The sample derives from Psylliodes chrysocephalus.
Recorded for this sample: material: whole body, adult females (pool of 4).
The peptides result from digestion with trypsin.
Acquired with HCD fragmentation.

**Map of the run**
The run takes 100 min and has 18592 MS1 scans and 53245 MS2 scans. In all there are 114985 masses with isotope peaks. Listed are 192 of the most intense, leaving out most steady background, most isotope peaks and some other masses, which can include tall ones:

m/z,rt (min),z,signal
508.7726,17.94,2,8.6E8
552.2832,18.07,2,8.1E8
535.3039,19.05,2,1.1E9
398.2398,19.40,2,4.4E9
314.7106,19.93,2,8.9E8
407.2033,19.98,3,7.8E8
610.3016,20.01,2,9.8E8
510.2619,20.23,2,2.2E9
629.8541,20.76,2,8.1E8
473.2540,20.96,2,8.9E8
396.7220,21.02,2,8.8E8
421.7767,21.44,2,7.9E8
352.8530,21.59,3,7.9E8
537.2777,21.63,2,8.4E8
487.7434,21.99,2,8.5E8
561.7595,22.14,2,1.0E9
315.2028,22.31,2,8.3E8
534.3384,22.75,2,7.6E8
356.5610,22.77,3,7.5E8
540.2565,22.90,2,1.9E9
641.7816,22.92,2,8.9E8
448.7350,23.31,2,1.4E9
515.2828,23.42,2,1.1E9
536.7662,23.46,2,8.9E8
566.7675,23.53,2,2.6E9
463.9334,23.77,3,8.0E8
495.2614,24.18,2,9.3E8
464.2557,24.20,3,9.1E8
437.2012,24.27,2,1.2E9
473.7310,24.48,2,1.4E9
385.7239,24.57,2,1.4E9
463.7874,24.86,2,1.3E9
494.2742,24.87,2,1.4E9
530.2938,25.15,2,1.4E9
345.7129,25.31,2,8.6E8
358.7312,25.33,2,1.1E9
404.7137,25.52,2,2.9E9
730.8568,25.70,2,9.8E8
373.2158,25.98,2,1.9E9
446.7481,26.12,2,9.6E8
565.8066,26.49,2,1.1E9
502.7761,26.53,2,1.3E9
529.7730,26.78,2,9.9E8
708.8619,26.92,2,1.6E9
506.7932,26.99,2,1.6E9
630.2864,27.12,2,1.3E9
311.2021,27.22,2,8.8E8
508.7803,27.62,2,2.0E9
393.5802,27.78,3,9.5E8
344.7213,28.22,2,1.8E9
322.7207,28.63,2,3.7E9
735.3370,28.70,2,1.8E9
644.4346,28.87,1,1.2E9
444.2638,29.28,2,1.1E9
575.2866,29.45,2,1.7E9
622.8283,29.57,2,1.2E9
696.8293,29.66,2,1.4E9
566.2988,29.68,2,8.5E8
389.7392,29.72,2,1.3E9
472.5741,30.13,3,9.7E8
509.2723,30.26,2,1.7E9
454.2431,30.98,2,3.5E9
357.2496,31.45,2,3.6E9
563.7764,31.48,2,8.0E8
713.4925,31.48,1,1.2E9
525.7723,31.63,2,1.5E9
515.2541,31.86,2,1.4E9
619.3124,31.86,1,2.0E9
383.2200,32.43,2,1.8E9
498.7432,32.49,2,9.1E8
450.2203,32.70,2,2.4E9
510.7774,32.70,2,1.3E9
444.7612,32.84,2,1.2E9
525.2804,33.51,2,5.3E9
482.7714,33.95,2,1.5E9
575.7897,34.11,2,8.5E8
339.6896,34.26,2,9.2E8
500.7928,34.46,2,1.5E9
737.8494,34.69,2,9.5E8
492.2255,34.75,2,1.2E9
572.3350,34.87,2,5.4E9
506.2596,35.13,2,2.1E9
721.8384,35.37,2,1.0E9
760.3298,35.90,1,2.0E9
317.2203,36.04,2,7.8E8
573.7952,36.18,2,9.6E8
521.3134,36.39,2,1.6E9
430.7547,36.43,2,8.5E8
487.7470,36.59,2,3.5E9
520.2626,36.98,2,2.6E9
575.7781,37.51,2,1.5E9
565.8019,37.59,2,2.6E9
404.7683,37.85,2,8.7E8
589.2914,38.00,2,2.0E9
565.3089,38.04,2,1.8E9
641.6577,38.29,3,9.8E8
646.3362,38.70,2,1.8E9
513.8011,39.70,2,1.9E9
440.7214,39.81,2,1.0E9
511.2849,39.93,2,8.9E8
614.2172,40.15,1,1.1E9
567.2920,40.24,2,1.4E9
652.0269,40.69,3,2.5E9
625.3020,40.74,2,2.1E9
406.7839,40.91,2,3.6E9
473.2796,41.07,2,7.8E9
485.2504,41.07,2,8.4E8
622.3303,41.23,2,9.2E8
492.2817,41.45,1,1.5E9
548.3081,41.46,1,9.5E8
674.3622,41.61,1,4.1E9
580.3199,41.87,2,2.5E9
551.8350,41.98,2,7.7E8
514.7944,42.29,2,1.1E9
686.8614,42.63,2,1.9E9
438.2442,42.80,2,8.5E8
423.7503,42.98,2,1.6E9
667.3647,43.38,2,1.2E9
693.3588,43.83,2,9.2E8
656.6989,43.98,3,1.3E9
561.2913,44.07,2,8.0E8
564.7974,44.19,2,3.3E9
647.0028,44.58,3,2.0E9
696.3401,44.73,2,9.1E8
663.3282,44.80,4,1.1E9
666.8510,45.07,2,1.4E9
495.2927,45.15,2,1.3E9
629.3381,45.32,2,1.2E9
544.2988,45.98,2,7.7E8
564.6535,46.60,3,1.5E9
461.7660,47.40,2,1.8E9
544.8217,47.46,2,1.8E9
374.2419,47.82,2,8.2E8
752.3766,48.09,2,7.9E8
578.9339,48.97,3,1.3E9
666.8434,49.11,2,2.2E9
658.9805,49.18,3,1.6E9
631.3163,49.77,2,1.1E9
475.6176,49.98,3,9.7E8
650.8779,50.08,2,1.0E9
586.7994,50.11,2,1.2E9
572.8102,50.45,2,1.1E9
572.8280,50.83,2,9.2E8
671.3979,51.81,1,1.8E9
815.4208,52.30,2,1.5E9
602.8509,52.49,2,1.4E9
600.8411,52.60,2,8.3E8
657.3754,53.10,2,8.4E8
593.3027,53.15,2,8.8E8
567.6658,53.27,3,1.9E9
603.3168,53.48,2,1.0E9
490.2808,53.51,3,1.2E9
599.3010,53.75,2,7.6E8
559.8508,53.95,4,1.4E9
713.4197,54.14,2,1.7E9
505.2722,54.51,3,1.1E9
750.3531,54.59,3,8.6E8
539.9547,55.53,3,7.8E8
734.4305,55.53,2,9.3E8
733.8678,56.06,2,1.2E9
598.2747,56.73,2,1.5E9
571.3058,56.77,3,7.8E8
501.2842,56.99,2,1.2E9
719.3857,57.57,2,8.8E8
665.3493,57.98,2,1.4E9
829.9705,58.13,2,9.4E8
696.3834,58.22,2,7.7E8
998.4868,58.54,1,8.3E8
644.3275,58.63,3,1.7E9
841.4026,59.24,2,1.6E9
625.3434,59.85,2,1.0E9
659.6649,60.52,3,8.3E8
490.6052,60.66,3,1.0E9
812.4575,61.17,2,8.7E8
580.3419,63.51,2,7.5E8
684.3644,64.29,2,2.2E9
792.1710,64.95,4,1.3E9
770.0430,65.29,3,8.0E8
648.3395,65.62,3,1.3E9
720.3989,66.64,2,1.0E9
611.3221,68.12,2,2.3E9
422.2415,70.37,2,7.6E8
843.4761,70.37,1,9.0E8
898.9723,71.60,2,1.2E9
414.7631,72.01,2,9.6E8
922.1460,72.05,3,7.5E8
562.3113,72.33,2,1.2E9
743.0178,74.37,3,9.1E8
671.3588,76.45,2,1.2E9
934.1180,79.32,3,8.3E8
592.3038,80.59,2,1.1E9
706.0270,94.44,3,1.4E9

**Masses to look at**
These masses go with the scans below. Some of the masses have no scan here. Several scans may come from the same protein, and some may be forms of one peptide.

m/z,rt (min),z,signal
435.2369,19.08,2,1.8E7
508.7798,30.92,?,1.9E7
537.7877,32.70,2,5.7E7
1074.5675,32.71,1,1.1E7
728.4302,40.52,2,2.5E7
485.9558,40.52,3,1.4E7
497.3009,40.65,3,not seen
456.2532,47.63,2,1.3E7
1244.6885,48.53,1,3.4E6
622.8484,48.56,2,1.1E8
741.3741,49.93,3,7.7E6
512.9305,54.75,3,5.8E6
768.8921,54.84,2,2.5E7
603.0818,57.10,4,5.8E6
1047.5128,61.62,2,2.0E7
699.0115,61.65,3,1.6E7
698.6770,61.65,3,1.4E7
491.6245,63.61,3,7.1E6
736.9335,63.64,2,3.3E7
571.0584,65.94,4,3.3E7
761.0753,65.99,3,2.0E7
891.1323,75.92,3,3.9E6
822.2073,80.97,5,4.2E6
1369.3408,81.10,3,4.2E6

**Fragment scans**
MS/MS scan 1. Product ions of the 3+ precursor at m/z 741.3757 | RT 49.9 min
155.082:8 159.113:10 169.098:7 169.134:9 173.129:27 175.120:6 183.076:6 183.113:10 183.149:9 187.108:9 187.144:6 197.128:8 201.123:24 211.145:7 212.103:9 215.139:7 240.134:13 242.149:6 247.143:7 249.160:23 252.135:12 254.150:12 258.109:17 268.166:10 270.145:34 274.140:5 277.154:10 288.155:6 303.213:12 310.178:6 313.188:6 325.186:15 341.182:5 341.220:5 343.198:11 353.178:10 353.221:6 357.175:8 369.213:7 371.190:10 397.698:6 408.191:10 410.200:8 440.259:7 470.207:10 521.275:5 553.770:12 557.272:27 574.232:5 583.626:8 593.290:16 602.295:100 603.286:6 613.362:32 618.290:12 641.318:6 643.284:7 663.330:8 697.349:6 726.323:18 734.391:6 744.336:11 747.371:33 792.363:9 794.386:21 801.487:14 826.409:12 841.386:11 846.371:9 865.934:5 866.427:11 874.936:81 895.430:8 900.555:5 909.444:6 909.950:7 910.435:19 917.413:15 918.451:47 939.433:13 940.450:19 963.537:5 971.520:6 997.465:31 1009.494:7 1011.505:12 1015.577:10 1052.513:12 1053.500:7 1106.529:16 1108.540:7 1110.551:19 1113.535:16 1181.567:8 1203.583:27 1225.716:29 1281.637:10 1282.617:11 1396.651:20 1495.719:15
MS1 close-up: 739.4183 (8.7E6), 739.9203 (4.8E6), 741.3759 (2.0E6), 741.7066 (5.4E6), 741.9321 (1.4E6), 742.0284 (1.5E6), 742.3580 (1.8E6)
Shortlist:
#1 VTSVSPGVVNTEIFENMDRK (99%)
From: Farnesol dehydrogenase-like (PSYICH_LOCUS7522, A0A9P0CMN1)
Interpreted peaks:
* 874.936 = y15^2
* 918.451 = y16^2
* 270.145 = b3-18
* 173.129 = a2
* 201.123 = b2
* 1396.651 = y11
* 1495.719 = y12
* 939.433 = y7
* 254.150 = int(PGV)
* 1052.513 = y8
* 826.409 = y14^2
* 303.213 = y2
* 1011.505 = y18^2
* 1282.617 = y10
* 866.427 = y15-17^2
* 371.190 = int(SVSP)
* 183.113 = b2-18
* 792.363 = y6
* 663.330 = y5
* 1181.567 = y9
* 909.950 = y16-18^2 iso1
* 369.213 = b4-18
* 1053.500 = y19-17^2
* 288.155 = b3
* 313.188 = int(VVN)
* 353.221 = int(PGVV)
* 909.444 = y16-18^2
* 341.182 = int(VSPG)
* 865.934 = y15-18^2
* 274.140 = int(SVS)
Probably co-isolated: KEPLDVGITEIIR (2+), giving y1 175.120, y7 801.487, y8 900.555, y9 1015.577, y11 1225.716

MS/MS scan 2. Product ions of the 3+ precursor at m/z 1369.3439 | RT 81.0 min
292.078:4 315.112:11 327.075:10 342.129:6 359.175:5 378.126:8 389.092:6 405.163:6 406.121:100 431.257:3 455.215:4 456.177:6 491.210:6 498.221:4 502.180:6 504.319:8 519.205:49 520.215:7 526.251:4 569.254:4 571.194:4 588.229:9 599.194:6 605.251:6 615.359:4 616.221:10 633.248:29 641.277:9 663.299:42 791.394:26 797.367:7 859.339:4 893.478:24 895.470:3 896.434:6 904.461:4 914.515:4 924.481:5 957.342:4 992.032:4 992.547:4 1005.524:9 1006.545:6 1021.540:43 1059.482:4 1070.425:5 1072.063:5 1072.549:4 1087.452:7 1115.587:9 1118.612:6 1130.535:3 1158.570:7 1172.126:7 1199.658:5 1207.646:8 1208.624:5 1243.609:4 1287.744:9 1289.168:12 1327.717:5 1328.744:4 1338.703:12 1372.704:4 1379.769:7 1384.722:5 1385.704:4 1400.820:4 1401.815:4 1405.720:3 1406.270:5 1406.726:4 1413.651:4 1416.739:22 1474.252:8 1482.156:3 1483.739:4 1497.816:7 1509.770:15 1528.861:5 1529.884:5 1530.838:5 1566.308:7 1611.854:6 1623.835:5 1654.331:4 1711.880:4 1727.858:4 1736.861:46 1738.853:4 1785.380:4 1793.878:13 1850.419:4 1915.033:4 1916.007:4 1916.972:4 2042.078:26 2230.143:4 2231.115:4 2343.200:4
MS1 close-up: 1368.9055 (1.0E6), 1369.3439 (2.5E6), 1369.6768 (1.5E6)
Shortlist:
#1 NC[+57.0215]MLNPEDIADGVVYALSTPPHVQVHEITIKPVGEDF isolated at M+1 (99%)
From: Farnesol dehydrogenase-like (PSYICH_LOCUS7522, A0A9P0CMN1)
Interpreted peaks:
* 406.121 = b3
* 519.205 = b4
* 1736.861 = y32^2
* 1021.540 = y18^2
* 663.299 = y6
* 633.248 = b5
* 2042.078 = y18
* 791.394 = y7
* 1416.739 = y26^2
* 1509.770 = y28^2
* 1793.878 = y33^2
* 1338.703 = y24^2
* 1289.168 = y23^2
* 616.221 = b5-17
* 641.277 = int(PEDIAD)
* 1005.524 = y9
* 1115.587 = y20^2
* 1474.252 = y27^2
* 378.126 = a3
* 1207.646 = y22^2
* 1172.126 = y21^2
* 1087.452 = b9
* 1566.308 = y29^2
* 405.163 = int(C[+57.0215]ML)
* 389.092 = b3-17
* 605.251 = a5
* 502.180 = b4-17
* 1118.612 = y10
* 342.129 = int(PED)
* 491.210 = a4
* 1611.854 = y14
* 359.175 = int(MLN)
* 1623.835 = y30^2
* 1072.063 = y19^2
* 924.481 = y16^2
* 1384.722 = y12
* 1070.425 = b9-17
* 1850.419 = y34^2
* 1785.380 = y33-17^2
* 455.215 = int(PEDI)
* 2230.143 = y20
* 957.342 = b8-17
* 292.078 = int(C[+57.0215]M)
* 526.251 = int(PEDIA)
* 1727.858 = y32-18^2
* 904.461 = y8
* 498.221 = int(PVGED)
* 1916.007 = y35^2
* 859.339 = b7
* 2343.200 = y21

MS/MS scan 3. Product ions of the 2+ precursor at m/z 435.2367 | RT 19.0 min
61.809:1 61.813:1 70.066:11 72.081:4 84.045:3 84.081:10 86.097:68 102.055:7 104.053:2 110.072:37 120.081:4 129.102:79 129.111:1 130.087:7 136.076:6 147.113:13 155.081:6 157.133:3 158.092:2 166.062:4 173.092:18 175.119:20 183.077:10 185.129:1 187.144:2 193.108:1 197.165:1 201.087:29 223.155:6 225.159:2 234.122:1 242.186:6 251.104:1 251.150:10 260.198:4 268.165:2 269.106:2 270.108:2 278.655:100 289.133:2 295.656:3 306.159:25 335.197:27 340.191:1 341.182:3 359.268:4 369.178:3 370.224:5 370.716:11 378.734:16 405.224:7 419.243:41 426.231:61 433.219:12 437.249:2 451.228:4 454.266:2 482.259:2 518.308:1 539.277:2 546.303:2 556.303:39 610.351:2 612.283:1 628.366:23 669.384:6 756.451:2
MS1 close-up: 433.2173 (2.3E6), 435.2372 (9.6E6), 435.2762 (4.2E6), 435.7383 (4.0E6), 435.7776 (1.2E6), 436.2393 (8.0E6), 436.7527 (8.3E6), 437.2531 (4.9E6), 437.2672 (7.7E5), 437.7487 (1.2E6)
Shortlist:
#1 EAIHIMR (99%)
From: Farnesol dehydrogenase-like (PSYICH_LOCUS7522, A0A9P0CMN1)
Interpreted peaks:
* 278.655 = y4^2
* 86.097 = Imm-L/I
* 426.231 = parent-18^2
* 419.243 = y3
* 556.303 = y4
* 110.072 = Imm-H
* 201.087 = b2
* 335.197 = y5^2
* 306.159 = y2
* 175.119 = y1
* 173.092 = a2
* 433.219 = b4-18
* 370.716 = y6^2
* 183.077 = b2-18
* 251.150 = int(IH)
* 102.055 = a1
* 669.384 = y5
* 223.155 = int(IH-28)
* 451.228 = b4
* 157.133 = int(AI-28)
* 84.045 = Imm-E-18
* 158.092 = y1-17
* 546.303 = b5-18
* 289.133 = y2-17
* 539.277 = y4-17
* 104.053 = Imm-M
* 185.129 = int(AI)

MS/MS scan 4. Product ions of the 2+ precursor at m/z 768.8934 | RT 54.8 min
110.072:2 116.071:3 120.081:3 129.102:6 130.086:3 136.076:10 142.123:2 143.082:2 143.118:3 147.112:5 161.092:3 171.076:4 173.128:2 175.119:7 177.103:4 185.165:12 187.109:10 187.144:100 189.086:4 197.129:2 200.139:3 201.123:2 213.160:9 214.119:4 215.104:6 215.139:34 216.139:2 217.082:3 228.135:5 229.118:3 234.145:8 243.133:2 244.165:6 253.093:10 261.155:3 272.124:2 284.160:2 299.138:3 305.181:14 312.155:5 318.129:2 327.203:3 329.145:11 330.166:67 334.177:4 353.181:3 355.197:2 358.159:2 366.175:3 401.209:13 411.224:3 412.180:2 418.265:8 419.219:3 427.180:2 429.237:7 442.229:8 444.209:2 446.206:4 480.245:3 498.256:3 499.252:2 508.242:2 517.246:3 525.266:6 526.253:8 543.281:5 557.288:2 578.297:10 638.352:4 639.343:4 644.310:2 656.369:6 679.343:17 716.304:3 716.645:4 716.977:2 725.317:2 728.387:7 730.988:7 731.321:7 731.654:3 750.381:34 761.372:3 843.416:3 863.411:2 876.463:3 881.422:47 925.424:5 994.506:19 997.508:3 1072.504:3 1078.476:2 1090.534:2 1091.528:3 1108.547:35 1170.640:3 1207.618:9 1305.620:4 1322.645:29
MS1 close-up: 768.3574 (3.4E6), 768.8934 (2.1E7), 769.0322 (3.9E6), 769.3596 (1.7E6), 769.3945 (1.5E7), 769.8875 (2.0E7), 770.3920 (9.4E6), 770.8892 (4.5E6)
Shortlist:
#1 TIDVNLMATC[+57.0215]IASK (99%)
From: Farnesol dehydrogenase-like (PSYICH_LOCUS7522, A0A9P0CMN1)
Interpreted peaks:
* 187.144 = a2
* 330.166 = b3
* 881.422 = y8
* 1108.547 = y10
* 750.381 = y7
* 215.139 = b2
* 1322.645 = y12
* 994.506 = y9
* 679.343 = y6
* 305.181 = y3
* 329.145 = int(DVN)
* 187.109 = int(DV-28)
* 578.297 = y5
* 1207.618 = y11
* 442.229 = int(IDVN)
* 234.145 = y2
* 526.253 = b5-17
* 418.265 = y4
* 429.237 = b4
* 525.266 = b5-18
* 129.102 = y1-18
* 215.104 = int(DV)
* 543.281 = b5
* 147.112 = y1
* 312.155 = b3-18
* 228.135 = int(NL)
* 1305.620 = y12-17
* 638.352 = b6-18
* 214.119 = int(VN)
* 446.206 = int(ATC[+57.0215]I)
* 327.203 = int(VNL)
* 411.224 = b4-18
* 130.086 = y1-17
* 200.139 = int(NL-28)
* 229.118 = int(ID)
* 1091.528 = y10-17
* 863.411 = y8-18
* 197.129 = b2-18
* 1090.534 = y10-18
* 201.123 = int(ID-28)

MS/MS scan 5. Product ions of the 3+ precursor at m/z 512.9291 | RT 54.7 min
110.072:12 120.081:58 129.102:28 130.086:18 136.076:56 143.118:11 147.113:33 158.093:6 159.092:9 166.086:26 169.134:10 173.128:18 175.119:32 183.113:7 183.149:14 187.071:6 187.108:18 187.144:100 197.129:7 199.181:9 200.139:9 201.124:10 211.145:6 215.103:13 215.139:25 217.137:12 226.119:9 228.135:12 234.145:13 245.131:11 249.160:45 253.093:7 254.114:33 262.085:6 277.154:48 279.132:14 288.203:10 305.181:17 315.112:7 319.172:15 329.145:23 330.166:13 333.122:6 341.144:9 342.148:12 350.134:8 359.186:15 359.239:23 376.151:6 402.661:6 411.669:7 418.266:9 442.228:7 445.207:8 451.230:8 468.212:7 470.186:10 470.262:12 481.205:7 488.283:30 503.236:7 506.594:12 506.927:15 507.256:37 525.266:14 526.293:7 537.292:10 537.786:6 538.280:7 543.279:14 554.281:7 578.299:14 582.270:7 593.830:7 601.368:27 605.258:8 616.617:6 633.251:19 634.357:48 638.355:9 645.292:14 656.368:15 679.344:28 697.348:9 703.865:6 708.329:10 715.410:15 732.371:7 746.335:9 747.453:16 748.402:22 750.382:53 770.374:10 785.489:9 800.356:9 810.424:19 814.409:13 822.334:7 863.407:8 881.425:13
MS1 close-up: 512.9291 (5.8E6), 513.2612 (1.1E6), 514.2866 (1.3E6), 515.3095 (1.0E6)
The same neutral mass as scan 4, at another charge and at about the same time. Recurring here: scan 4's y1, y2, y3, y4, y5, y6, y7 and y8.
Shortlist:
#1 TIDVNLMATC[+57.0215]IASK (99%)
From: Farnesol dehydrogenase-like (PSYICH_LOCUS7522, A0A9P0CMN1)
Interpreted peaks:
* 187.144 = a2
* 750.382 = y7
* 507.256 = parent-17^3
* 147.113 = y1
* 129.102 = y1-18
* 679.344 = y6
* 215.139 = b2
* 329.145 = int(DVN)
* 130.086 = y1-17
* 305.181 = y3
* 506.927 = parent-18^3
* 656.368 = b6
* 578.299 = y5
* 543.279 = b5
* 525.266 = b5-18
* 330.166 = b3
* 234.145 = y2
* 881.425 = y8
* 201.124 = y4-17^2
* 770.374 = b7-17
* 638.355 = b6-18
* 418.266 = y4
* 863.407 = y8-18
* 732.371 = y7-18
* 315.112 = int(ATC[+57.0215]-18)
* 197.129 = b2-18
* 442.228 = int(IDVN)
* 333.122 = int(ATC[+57.0215])

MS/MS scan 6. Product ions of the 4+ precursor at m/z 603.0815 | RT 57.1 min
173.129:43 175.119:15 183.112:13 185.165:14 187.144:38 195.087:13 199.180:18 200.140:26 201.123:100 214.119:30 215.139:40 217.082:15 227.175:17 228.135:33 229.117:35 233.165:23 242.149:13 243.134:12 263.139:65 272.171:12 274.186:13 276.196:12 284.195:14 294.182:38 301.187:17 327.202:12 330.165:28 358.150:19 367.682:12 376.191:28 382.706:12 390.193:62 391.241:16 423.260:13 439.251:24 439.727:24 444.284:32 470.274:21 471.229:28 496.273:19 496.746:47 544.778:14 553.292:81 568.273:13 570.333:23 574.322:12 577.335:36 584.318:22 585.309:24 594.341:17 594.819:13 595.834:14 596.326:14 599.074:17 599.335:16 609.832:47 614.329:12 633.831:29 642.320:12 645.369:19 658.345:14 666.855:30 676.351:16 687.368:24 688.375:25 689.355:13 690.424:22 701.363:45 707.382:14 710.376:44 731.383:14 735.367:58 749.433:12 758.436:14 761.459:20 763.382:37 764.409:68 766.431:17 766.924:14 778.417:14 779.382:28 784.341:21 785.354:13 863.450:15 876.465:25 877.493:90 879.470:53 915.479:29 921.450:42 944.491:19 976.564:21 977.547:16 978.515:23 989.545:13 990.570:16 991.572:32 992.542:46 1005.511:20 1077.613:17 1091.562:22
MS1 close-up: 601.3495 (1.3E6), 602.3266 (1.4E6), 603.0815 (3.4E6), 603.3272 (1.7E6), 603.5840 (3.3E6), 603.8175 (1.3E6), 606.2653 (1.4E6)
Shortlist:
#1 KNNIDGHVININSILGHYIFK (99%)
From: Farnesol dehydrogenase-like (PSYICH_LOCUS7522, A0A9P0CMN1)
Interpreted peaks:
* 877.493 = y7
* 553.292 = b10^2
* 764.409 = y6
* 390.193 = b7^2
* 609.832 = b11^2
* 701.363 = b13-18^2
* 710.376 = b13^2
* 294.182 = y2
* 666.855 = b12^2
* 779.382 = b7
* 439.727 = b8^2
* 585.309 = b5
* 439.251 = y7^2
* 570.333 = y4
* 470.274 = b4
* 358.150 = int(GHY)
* 496.273 = b9^2
* 766.431 = y13^2
* 1077.613 = y9
* 990.570 = y8
* 284.195 = int(ILG)
* 658.345 = b12-17^2
* 766.924 = b14^2
* 707.382 = y5
* 544.778 = b10-17^2
* 596.326 = y10^2
* 568.273 = b5-17
* 614.329 = a6
* 382.706 = y6^2
* 327.202 = int(VIN)
* 642.320 = b6

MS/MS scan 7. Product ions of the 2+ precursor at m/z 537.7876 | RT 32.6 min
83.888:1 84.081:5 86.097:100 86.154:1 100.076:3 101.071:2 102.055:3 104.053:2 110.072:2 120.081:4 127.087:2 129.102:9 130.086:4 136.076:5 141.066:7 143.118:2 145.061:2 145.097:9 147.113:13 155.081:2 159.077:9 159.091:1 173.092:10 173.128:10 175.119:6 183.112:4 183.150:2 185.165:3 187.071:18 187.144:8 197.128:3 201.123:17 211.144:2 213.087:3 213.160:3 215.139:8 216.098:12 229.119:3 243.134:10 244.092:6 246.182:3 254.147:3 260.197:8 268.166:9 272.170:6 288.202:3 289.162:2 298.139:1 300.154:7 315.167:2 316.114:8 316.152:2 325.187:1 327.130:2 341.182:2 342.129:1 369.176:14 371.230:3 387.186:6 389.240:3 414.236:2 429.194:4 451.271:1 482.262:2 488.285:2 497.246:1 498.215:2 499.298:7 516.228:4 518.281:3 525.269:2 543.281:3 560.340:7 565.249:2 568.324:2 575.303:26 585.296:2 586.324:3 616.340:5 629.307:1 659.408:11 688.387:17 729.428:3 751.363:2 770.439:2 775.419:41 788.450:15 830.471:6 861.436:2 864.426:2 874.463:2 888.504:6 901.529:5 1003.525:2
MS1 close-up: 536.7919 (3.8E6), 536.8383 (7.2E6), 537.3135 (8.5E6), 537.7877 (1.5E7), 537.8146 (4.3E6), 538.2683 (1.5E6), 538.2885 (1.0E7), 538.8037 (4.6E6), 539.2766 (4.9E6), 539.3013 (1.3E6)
Shortlist:
#1 ADISIGEEIK (99%)
From: Farnesol dehydrogenase-like (PSYICH_LOCUS7522, A0A9P0CMN1)
Interpreted peaks:
* 86.097 = Imm-L/I
* 775.419 = y7
* 575.303 = y5
* 187.071 = b2
* 688.387 = y6
* 201.123 = int(IS)
* 369.176 = b4-18
* 147.113 = y1
* 243.134 = int(EI)
* 173.128 = int(IS-28)
* 129.102 = y1-18
* 159.077 = a2
* 260.197 = y2
* 215.139 = int(EI-28)
* 316.114 = int(GEE)
* 300.154 = b3
* 888.504 = y8
* 387.186 = b4
* 84.081 = Imm-K-17
* 130.086 = y1-17
* 183.112 = int(IS-18)
* 371.230 = y3-18
* 229.119 = int(DI)
* 102.055 = Imm-E
* 518.281 = y4
* 389.240 = y3
* 1003.525 = y9
* 482.262 = b5-18
* 316.152 = int(DIS)
* 298.139 = int(DIS-18)

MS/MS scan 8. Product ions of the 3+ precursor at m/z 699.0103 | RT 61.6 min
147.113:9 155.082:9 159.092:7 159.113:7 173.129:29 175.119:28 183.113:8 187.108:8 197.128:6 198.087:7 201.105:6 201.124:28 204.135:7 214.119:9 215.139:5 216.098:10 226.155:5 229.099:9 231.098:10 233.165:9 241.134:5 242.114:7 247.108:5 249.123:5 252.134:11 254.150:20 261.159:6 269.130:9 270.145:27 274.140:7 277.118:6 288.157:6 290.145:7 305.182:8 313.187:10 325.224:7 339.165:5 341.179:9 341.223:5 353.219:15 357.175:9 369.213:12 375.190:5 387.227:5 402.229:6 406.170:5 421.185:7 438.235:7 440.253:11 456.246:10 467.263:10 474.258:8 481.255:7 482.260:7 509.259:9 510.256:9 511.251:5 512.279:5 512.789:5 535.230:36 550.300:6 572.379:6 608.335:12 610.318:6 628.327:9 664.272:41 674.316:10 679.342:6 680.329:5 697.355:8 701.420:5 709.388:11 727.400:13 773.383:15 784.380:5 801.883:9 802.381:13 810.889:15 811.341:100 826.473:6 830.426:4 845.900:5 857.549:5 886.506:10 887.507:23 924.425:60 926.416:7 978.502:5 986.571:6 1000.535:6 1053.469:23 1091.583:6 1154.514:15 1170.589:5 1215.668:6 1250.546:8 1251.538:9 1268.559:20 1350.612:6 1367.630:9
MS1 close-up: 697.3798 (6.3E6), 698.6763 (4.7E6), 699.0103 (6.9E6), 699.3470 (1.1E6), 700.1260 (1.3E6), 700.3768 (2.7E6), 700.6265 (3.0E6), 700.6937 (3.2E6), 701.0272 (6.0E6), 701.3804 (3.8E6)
Shortlist:
#1 VTSVSPGVVNTEIFENMDR isolated at M+1 (99%)
From: Farnesol dehydrogenase-like (PSYICH_LOCUS7522, A0A9P0CMN1)
Interpreted peaks:
* 811.341 = y6
* 924.425 = y7
* 664.272 = y5
* 535.230 = y4
* 173.129 = a2
* 201.124 = b2
* 175.119 = y1
* 270.145 = b3-18
* 1053.469 = y8
* 254.150 = int(PGV)
* 1268.559 = y10
* 353.219 = int(PGVV)
* 810.889 = y14^2
* 1154.514 = y9
* 727.400 = b8
* 802.381 = y14-17^2
* 369.213 = b4-18
* 709.388 = b8-18
* 467.263 = int(PGVVN)
* 313.187 = int(VVN)
* 456.246 = b5-18
* 216.098 = int(NT)
* 231.098 = int(TE)
* 1251.538 = y10-17
* 155.082 = int(PG)
* 1367.630 = y11
* 801.883 = y14-18^2
* 214.119 = int(VN)
* 628.327 = b7
* 233.165 = int(IF-28)
* 1250.546 = y10-18
* 183.113 = b2-18
* 474.258 = b5
* 187.108 = int(SV)
* 290.145 = y2
* 421.185 = y3
* 242.114 = int(SPG)
* 274.140 = int(SVS)
* 198.087 = int(NT-18)
* 159.113 = int(SV-28)
* 277.118 = int(FE)
* 1350.612 = y11-17
* 610.318 = b7-18
* 826.473 = b9
* 261.159 = int(IF)
* 288.157 = b3
* 406.170 = y6^2
* 845.900 = y15-17^2
* 249.123 = int(FE-28)
* 387.227 = b4
* 375.190 = int(TSVS)

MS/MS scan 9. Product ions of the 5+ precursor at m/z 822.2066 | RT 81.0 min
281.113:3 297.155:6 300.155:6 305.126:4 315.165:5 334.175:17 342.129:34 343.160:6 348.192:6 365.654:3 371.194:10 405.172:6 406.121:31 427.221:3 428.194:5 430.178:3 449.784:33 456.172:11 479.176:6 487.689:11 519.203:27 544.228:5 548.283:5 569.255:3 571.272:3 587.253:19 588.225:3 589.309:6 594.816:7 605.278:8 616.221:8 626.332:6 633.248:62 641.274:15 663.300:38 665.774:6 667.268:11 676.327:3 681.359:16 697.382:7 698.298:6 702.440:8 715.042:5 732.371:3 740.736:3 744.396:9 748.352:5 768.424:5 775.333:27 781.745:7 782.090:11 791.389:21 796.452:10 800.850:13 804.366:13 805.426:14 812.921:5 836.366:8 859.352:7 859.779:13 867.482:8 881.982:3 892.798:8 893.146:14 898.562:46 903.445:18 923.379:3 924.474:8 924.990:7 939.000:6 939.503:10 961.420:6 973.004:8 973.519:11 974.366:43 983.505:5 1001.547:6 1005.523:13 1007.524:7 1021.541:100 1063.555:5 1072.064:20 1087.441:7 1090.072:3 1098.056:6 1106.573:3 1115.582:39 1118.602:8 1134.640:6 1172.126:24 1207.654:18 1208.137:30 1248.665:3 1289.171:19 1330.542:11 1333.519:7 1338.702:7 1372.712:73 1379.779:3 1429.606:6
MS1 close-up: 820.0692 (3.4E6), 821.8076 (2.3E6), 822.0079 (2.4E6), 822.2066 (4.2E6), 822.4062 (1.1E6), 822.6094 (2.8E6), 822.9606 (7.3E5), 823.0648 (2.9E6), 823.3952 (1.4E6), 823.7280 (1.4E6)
Shortlist:
#1 NC[+57.0215]MLNPEDIADGVVYALSTPPHVQVHEITIKPVGEDF isolated at M+2 (99%)
From: Farnesol dehydrogenase-like (PSYICH_LOCUS7522, A0A9P0CMN1)
Interpreted peaks:
* 1021.541 = y18^2
* 633.248 = b5
* 974.366 = b8
* 1115.582 = y20^2
* 663.300 = y6
* 342.129 = int(PED)
* 406.121 = b3
* 519.203 = b4
* 1172.126 = y21^2
* 791.389 = y7
* 1072.064 = y19^2
* 1289.171 = y23^2
* 1207.654 = y22^2
* 334.175 = int(VYA)
* 681.359 = y18^3
* 641.274 = int(PEDIAD)
* 805.426 = y22^3
* 1005.523 = y9
* 859.779 = y23^3
* 456.172 = int(NPED)
* 1330.542 = b12
* 371.194 = int(DGVV)
* 973.004 = y17^2
* 1118.602 = y10
* 616.221 = b5-17
* 892.798 = y24^3
* 924.474 = y16^2
* 781.745 = y21^3
* 1338.702 = y24^2
* 1087.441 = b9
* 859.352 = b7
* 343.160 = int(ADGV)
* 348.192 = int(YAL)
* 300.155 = int(DIA)
* 1429.606 = b13
* 715.042 = y19^3
* 1063.555 = y19-17^2
* 1106.573 = y20-18^2
* 281.113 = y2

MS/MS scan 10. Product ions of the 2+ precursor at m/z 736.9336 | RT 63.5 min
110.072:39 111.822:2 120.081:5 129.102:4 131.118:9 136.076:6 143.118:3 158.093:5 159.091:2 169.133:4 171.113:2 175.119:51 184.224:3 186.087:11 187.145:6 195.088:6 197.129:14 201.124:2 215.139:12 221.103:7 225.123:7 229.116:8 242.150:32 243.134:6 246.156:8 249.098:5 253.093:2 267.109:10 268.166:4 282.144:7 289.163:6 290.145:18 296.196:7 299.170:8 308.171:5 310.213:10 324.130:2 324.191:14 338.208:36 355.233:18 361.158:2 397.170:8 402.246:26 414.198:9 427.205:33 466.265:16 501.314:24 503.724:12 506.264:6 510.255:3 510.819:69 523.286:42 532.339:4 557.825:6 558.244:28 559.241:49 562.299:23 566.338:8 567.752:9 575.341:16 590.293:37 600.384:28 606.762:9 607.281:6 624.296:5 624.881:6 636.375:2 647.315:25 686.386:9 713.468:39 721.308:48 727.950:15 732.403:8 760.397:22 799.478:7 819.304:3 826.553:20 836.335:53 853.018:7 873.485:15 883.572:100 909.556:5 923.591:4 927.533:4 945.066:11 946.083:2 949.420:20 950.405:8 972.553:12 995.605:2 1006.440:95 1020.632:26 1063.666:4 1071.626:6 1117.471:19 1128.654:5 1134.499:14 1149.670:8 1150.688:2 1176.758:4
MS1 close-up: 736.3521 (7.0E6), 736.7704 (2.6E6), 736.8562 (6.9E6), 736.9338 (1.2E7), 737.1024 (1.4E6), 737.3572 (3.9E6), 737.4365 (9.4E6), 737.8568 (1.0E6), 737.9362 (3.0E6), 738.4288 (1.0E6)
Shortlist:
#1 [-17.0265]-QLVEHGLLVVGVAR (99%)
From: Farnesol dehydrogenase-like (PSYICH_LOCUS7522, A0A9P0CMN1)
Interpreted peaks:
* 883.572 = y9
* 510.819 = y10^2
* 175.119 = y1
* 110.072 = Imm-H
* 713.468 = y7
* 590.293 = b5
* 600.384 = y6
* 1020.632 = y10
* 402.246 = y4
* 647.315 = b6
* 501.314 = y5
* 562.299 = a5
* 760.397 = b7
* 826.553 = y8
* 355.233 = int(VVGV)
* 575.341 = y11^2
* 873.485 = b8
* 197.129 = a2
* 324.191 = b3
* 972.553 = b9
* 267.109 = int(EH)
* 1149.670 = y11
* 246.156 = y2
* 229.116 = int(VE)
* 732.403 = a7
* 566.338 = y11-18^2
* 225.123 = b2
* 296.196 = a3
* 624.881 = y12^2
* 195.088 = int(HG)
* 1071.626 = b10
* 249.098 = int(EH-18)
* 308.171 = int(HGL)
* 158.093 = y1-17
* 143.118 = int(GL-28)
* 171.113 = int(GL)
* 324.130 = int(EHG)
* 201.124 = int(VE-28)

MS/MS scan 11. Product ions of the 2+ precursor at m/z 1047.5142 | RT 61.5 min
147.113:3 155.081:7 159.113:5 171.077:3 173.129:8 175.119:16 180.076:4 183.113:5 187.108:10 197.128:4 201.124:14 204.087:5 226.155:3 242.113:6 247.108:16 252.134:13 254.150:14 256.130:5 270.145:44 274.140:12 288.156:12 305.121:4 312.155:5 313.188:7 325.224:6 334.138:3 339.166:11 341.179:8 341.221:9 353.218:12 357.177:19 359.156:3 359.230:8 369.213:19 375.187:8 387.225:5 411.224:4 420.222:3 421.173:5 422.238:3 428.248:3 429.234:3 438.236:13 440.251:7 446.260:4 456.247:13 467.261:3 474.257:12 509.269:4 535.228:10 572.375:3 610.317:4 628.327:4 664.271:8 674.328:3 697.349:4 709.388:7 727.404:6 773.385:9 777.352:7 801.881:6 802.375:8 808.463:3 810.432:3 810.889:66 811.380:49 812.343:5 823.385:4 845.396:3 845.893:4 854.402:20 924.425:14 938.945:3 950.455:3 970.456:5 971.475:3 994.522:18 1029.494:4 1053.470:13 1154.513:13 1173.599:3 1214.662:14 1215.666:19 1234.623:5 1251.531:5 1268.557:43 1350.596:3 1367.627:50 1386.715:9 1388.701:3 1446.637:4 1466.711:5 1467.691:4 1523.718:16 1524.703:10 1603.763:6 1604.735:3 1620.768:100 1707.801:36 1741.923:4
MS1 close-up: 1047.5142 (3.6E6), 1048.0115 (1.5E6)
Against scan 1, the neutral mass is about 128.09 Da lighter. Recurring here: scan 1's b2 and b3. Shifted by that mass: scan 1's y2 to 175.119 (y1 here), y5 to 535.228 (y4 here), y6 to 664.271 (y5 here), y8 to 924.425 (y7 here), y9 to 1053.470 (y8 here).
Shortlist:
#1 VTSVSPGVVNTEIFENMDR (98%)
From: Farnesol dehydrogenase-like (PSYICH_LOCUS7522, A0A9P0CMN1)
Interpreted peaks:
* 1620.768 = y14
* 810.889 = y14^2
* 1367.627 = y11
* 270.145 = b3-18
* 1268.557 = y10
* 1707.801 = y15
* 854.402 = y15^2
* 369.213 = b4-18
* 175.119 = y1
* 1523.718 = y13
* 254.150 = int(PGV)
* 201.124 = b2
* 924.425 = y7
* 1053.470 = y8
* 456.247 = b5-18
* 1154.513 = y9
* 274.140 = int(SVS)
* 288.156 = b3
* 353.218 = int(PGVV)
* 474.257 = b5
* 187.108 = int(SV)
* 535.228 = y4
* 664.271 = y5
* 359.230 = a4
* 802.375 = y14-17^2
* 341.179 = int(VSPG)
* 173.129 = a2
* 375.187 = int(TSVS)
* 313.188 = int(VVN)
* 709.388 = b8-18
* 155.081 = int(PG)
* 242.113 = int(SPG)
* 801.881 = y14-18^2
* 727.404 = b8
* 159.113 = int(SV-28)
* 387.225 = b4
* 183.113 = b2-18
* 256.130 = int(SVS-18)
* 1251.531 = y10-17
* 446.260 = a5
* 845.893 = y15-17^2
* 610.317 = b7-18
* 628.327 = b7
* 1350.596 = y11-17
* 467.261 = int(PGVVN)
* 845.396 = y15-18^2
* 938.945 = y17-17^2
* 808.463 = b9-18

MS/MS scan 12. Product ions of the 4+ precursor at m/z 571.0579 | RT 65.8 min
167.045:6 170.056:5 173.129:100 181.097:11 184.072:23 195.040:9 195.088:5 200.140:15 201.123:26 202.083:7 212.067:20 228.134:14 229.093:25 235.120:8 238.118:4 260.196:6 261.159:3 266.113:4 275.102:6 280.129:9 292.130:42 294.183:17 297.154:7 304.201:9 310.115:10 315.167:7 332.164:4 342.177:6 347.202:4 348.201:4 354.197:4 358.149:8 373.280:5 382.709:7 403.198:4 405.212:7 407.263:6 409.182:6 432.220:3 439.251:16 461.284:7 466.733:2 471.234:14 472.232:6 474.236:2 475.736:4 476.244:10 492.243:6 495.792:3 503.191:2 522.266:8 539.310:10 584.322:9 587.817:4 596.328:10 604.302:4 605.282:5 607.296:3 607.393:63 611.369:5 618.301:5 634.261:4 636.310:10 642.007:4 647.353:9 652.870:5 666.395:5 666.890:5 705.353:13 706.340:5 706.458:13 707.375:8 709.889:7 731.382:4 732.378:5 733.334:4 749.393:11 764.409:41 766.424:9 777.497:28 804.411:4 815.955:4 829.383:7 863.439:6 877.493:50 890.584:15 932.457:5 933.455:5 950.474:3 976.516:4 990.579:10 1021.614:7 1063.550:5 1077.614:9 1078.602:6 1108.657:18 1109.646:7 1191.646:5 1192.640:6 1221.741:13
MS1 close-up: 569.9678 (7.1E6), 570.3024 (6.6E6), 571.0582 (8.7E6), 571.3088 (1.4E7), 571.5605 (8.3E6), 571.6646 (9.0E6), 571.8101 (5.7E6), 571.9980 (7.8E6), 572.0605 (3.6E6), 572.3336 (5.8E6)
Against scan 6, this peptide measures about 128.09 Da lighter. The peaks in common include that scan's y6, y6^2, y7, y7^2, y8, y9, y10^2 and y13^2. Shifted by that mass, divided by the ion's charge: scan 6's b4 to 342.177 (b3 here), b9^2 to 432.220 (b8^2 here).
Shortlist:
#1 NNIDGHVININSILGHYIFK (99%)
From: Farnesol dehydrogenase-like (PSYICH_LOCUS7522, A0A9P0CMN1)
Interpreted peaks:
* 877.493 = y7
* 764.409 = y6
* 229.093 = b2
* 212.067 = b2-17
* 294.183 = y2
* 439.251 = y7^2
* 471.234 = int(LGHY)
* 596.328 = y10^2
* 539.310 = y9^2
* 310.115 = int(DGH)
* 990.579 = y8
* 766.424 = y13^2
* 1077.614 = y9
* 647.353 = y17^3
* 358.149 = int(GHY)
* 315.167 = int(INS)
* 382.709 = y6^2
* 709.889 = y12^2
* 297.154 = int(INS-18)
* 407.263 = y3
* 409.182 = int(DGHV)
* 1192.640 = y10 iso1
* 342.177 = b3
* 863.439 = b8
* 1191.646 = y10
* 652.870 = y11^2
* 733.334 = b7-17
* 587.817 = y10-17^2
* 354.197 = y5^2
* 634.261 = b6-17
* 432.220 = b8^2
* 495.792 = y8^2
Probably co-isolated: SIYQLSMLAVPHLIK (3+), giving b2 201.123, y2 260.196, y3 373.280, b4 492.243, y5 607.393, y6 706.458, y7 777.497, y8 890.584, y10 1108.657, y11 1221.741

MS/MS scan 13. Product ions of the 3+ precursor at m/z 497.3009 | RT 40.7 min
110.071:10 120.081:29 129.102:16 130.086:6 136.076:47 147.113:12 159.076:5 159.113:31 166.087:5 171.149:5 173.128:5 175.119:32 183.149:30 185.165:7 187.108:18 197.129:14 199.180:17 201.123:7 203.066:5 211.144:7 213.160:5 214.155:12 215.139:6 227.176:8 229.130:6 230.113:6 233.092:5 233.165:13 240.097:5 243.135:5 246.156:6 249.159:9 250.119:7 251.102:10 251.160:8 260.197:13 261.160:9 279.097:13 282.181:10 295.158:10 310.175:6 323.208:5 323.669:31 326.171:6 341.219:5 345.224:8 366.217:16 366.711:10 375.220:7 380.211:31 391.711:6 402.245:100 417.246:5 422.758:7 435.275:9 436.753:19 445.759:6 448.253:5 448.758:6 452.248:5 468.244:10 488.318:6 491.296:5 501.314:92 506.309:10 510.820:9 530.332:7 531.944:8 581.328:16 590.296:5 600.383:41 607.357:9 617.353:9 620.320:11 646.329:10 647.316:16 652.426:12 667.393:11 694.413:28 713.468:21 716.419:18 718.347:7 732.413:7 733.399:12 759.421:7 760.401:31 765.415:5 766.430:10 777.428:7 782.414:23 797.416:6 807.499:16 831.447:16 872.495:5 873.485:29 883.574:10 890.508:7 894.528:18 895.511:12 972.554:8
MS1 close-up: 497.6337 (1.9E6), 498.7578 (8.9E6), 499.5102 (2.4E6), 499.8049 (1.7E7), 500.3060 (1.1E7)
Against scan 10, this peptide measures about 17.03 Da heavier. Recurring here: scan 10's y1, y2, y4, y5, y6, y7, y9 and y10^2. Moved by the same mass: scan 10's b3 to 341.219, b7 to 777.428, b8 to 890.508.
Shortlist:
#1 QLVEHGLLVVGVAR (99%)
From: Farnesol dehydrogenase-like (PSYICH_LOCUS7522, A0A9P0CMN1)
Interpreted peaks:
* 402.245 = y4
* 501.314 = y5
* 600.383 = y6
* 175.119 = y1
* 760.401 = b7-17
* 380.211 = b7-18^2
* 323.669 = b6-18^2
* 873.485 = b8-17
* 713.468 = y7
* 436.753 = b8-18^2
* 199.180 = int(LL-28)
* 647.316 = b6-17
* 214.155 = a2
* 110.071 = Imm-H
* 295.158 = b5-18^2
* 883.574 = y9
* 646.329 = b6-18
* 510.820 = y10^2
* 345.224 = y3
* 972.554 = b9-17
* 251.160 = y5^2
* 227.176 = int(LL)
* 759.421 = b7-18
* 777.428 = b7
* 185.165 = int(LV-28)
* 890.508 = b8
* 229.130 = y2-17
* 246.156 = y2
* 445.759 = b8^2
* 323.208 = b3-18
* 452.248 = b4-18
* 872.495 = b8-18
* 341.219 = b3
* 491.296 = parent-18^3
* 213.160 = int(LV)
* 590.296 = b5-17

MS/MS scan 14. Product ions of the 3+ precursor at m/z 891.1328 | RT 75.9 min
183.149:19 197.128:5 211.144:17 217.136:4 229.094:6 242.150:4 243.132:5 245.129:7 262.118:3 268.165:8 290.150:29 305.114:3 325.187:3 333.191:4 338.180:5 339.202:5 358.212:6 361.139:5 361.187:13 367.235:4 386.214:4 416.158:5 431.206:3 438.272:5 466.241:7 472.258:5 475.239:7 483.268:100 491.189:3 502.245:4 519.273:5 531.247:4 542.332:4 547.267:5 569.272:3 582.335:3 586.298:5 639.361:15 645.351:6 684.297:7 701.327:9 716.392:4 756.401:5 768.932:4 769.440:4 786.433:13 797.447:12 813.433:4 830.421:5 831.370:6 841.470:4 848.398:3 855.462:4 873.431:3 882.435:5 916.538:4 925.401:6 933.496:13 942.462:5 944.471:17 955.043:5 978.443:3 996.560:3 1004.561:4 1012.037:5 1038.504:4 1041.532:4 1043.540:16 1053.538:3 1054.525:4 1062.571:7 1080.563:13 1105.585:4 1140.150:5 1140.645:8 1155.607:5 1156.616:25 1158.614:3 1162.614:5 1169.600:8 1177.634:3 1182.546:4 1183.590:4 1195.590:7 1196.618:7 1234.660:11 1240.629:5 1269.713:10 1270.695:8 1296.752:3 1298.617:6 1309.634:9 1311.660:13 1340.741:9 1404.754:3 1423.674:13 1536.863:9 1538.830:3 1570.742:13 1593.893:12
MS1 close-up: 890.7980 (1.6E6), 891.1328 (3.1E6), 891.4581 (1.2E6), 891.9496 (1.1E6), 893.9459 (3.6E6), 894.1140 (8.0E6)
Shortlist:
#1 AAFAWTTDNVGPVAILVNNAGIHYR isolated at M+1 (99%)
From: Farnesol dehydrogenase-like (PSYICH_LOCUS7522, A0A9P0CMN1)
Interpreted peaks:
* 290.150 = b3
* 1156.616 = y10
* 944.471 = y8
* 1043.540 = y9
* 361.187 = b4
* 1593.893 = y15
* 797.447 = y15^2
* 1269.713 = y11
* 1536.863 = y14
* 1340.741 = y12
* 268.165 = int(PVA)
* 475.239 = y3
* 1062.571 = y20^2
* 645.351 = y5
* 1012.037 = y19^2
* 547.267 = b5
* 1155.607 = y21^2
* 338.180 = y2
* 519.273 = a5
* 830.421 = y7
* 242.150 = int(AGI)
* 769.440 = y14^2 iso1
* 716.392 = y6
* 333.191 = a4
* 768.932 = y14^2
* 1053.538 = y20-18^2
* 1158.614 = b23-17^2
* 978.443 = b9
* 325.187 = int(GPVA)

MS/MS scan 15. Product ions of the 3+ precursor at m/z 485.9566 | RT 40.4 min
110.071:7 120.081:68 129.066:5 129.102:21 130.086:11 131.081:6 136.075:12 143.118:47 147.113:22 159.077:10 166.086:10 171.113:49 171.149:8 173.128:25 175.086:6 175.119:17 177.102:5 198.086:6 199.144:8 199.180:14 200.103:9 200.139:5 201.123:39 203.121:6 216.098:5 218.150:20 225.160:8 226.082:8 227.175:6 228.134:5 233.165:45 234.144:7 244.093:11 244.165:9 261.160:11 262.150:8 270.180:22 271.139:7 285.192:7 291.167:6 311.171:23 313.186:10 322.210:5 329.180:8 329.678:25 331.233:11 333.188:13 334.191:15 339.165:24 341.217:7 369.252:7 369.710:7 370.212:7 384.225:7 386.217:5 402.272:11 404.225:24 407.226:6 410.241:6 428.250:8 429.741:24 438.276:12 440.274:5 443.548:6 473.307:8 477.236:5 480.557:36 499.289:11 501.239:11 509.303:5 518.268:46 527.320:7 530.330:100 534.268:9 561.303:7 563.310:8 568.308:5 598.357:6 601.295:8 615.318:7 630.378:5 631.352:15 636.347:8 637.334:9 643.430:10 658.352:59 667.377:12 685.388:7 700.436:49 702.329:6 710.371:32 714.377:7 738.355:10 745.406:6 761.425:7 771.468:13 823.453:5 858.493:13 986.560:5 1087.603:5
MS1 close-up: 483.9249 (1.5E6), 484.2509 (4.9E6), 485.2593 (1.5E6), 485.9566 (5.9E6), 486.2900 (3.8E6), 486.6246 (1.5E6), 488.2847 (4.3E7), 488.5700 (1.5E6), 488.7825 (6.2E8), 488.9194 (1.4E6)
Shortlist:
#1 VAVVTGASAGIGAAIAK (99%)
From: Farnesol dehydrogenase-like (PSYICH_LOCUS7522, A0A9P0CMN1)
Interpreted peaks:
* 530.330 = y6
* 700.436 = y8
* 171.113 = b2
* 143.118 = a2
* 201.123 = y2-17
* 147.113 = y1
* 270.180 = b3
* 129.102 = y1-18
* 218.150 = y2
* 771.468 = y9
* 858.493 = y10
* 667.377 = b8-18
* 130.086 = y1-17
* 402.272 = y4
* 331.233 = y3
* 313.186 = int(IGAA)
* 200.103 = int(GAA)
* 473.307 = y5
* 329.180 = int(VTGA)
* 527.320 = b6
* 369.252 = b4
* 685.388 = b8
* 598.357 = b7
* 198.086 = int(GAS-18)
* 200.139 = y2-18
* 322.210 = y7^2
* 216.098 = int(GAS)
* 509.303 = b6-18
* 986.560 = y12
* 228.134 = int(GIG)
* 1087.603 = y13

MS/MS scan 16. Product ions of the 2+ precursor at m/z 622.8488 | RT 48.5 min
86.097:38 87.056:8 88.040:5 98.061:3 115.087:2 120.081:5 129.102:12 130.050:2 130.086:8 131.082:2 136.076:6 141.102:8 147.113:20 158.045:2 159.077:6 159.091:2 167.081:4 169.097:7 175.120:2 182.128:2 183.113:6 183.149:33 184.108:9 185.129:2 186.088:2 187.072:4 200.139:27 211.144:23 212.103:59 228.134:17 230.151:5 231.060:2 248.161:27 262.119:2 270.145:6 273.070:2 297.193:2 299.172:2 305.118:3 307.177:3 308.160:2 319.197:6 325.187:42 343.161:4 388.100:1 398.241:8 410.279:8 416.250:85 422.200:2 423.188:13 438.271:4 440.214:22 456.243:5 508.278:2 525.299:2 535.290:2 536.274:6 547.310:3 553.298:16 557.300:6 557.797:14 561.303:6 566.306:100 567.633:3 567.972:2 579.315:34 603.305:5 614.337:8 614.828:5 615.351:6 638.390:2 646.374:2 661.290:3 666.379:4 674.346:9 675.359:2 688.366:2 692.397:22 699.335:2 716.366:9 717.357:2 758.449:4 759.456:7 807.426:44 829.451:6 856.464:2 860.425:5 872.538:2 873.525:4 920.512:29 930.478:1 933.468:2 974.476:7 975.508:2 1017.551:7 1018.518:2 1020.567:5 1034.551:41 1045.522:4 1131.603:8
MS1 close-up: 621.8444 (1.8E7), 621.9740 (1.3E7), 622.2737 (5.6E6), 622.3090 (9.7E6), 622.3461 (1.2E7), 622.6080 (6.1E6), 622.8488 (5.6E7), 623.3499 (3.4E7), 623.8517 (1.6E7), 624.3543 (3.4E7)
Shortlist:
#1 LPNLDIYPATK (99%)
From: Farnesol dehydrogenase-like (PSYICH_LOCUS7522, A0A9P0CMN1)
Interpreted peaks:
* 566.306 = y10^2
* 416.250 = y4
* 212.103 = int(PN)
* 807.426 = y7
* 325.187 = b3
* 1034.551 = y9
* 86.097 = Imm-L/I
* 579.315 = y5
* 183.149 = a2
* 920.512 = y8
* 200.139 = int(NL-28)
* 248.161 = y2
* 211.144 = b2
* 440.214 = int(PNLD)
* 692.397 = y6
* 147.113 = y1
* 228.134 = int(NL)
* 553.298 = b5
* 557.797 = y10-17^2
* 129.102 = y1-18
* 184.108 = int(PN-28)
* 716.366 = int(PNLDIY)
* 614.337 = parent-17^2
* 130.086 = y1-17
* 1131.603 = y10
* 87.056 = Imm-N
* 398.241 = y4-18
* 410.279 = a4
* 141.102 = int(PA-28)
* 169.097 = int(PA)
* 829.451 = b7
* 557.300 = y10-18^2
* 270.145 = int(PAT)
* 319.197 = y3
* 561.303 = y5-18
* 536.274 = b5-17
* 136.076 = Imm-Y
* 230.151 = y2-18
* 88.040 = Imm-D
* 456.243 = int(NLDI)
* 666.379 = b6
* 438.271 = b4
* 343.161 = int(NLD)
* 307.177 = b3-18
* 297.193 = a3
* 638.390 = a6
* 308.160 = b3-17
* 535.290 = b5-18
* 525.299 = a5

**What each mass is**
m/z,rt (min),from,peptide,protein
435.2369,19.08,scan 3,EAIHIMR,Farnesol dehydrogenase-like (A0A9P0CMN1)
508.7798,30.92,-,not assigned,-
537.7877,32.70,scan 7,ADISIGEEIK,Farnesol dehydrogenase-like (A0A9P0CMN1)
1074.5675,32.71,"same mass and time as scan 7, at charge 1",ADISIGEEIK,Farnesol dehydrogenase-like (A0A9P0CMN1)
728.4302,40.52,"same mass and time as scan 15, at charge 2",VAVVTGASAGIGAAIAK,Farnesol dehydrogenase-like (A0A9P0CMN1)
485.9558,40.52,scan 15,VAVVTGASAGIGAAIAK,Farnesol dehydrogenase-like (A0A9P0CMN1)
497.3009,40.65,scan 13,QLVEHGLLVVGVAR,Farnesol dehydrogenase-like (A0A9P0CMN1)
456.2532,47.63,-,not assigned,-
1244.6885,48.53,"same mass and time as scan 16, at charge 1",LPNLDIYPATK,Farnesol dehydrogenase-like (A0A9P0CMN1)
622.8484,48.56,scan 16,LPNLDIYPATK,Farnesol dehydrogenase-like (A0A9P0CMN1)
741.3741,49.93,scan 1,VTSVSPGVVNTEIFENMDRK,Farnesol dehydrogenase-like (A0A9P0CMN1)
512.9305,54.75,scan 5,TIDVNLMATC[+57.0215]IASK,Farnesol dehydrogenase-like (A0A9P0CMN1)
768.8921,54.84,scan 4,TIDVNLMATC[+57.0215]IASK,Farnesol dehydrogenase-like (A0A9P0CMN1)
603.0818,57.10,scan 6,KNNIDGHVININSILGHYIFK,Farnesol dehydrogenase-like (A0A9P0CMN1)
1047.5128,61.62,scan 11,VTSVSPGVVNTEIFENMDR,Farnesol dehydrogenase-like (A0A9P0CMN1)
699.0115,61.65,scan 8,VTSVSPGVVNTEIFENMDR isolated at M+1,Farnesol dehydrogenase-like (A0A9P0CMN1)
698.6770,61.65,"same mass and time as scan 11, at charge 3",VTSVSPGVVNTEIFENMDR,Farnesol dehydrogenase-like (A0A9P0CMN1)
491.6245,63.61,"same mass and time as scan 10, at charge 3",[-17.0265]-QLVEHGLLVVGVAR,Farnesol dehydrogenase-like (A0A9P0CMN1)
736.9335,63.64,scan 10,[-17.0265]-QLVEHGLLVVGVAR,Farnesol dehydrogenase-like (A0A9P0CMN1)
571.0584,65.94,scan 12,NNIDGHVININSILGHYIFK,Farnesol dehydrogenase-like (A0A9P0CMN1)
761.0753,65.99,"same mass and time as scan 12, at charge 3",NNIDGHVININSILGHYIFK,Farnesol dehydrogenase-like (A0A9P0CMN1)
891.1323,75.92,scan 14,AAFAWTTDNVGPVAILVNNAGIHYR isolated at M+1,Farnesol dehydrogenase-like (A0A9P0CMN1)
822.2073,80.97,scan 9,NC[+57.0215]MLNPEDIADGVVYALSTPPHVQVHEITIKPVGEDF isolated at M+2,Farnesol dehydrogenase-like (A0A9P0CMN1)
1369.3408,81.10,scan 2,NC[+57.0215]MLNPEDIADGVVYALSTPPHVQVHEITIKPVGEDF isolated at M+1,Farnesol dehydrogenase-like (A0A9P0CMN1)

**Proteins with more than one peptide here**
- Scans 1, 2, 3, 4, 5, 6, 7, 8, 9, 10, 11, 12, 13, 14, 15 and 16: 12 peptides of Farnesol dehydrogenase-like (PSYICH_LOCUS7522, A0A9P0CMN1). These scans cover residues 12-42, 66-100, 114-166, 189-208 and 215-251 of its 251 residues.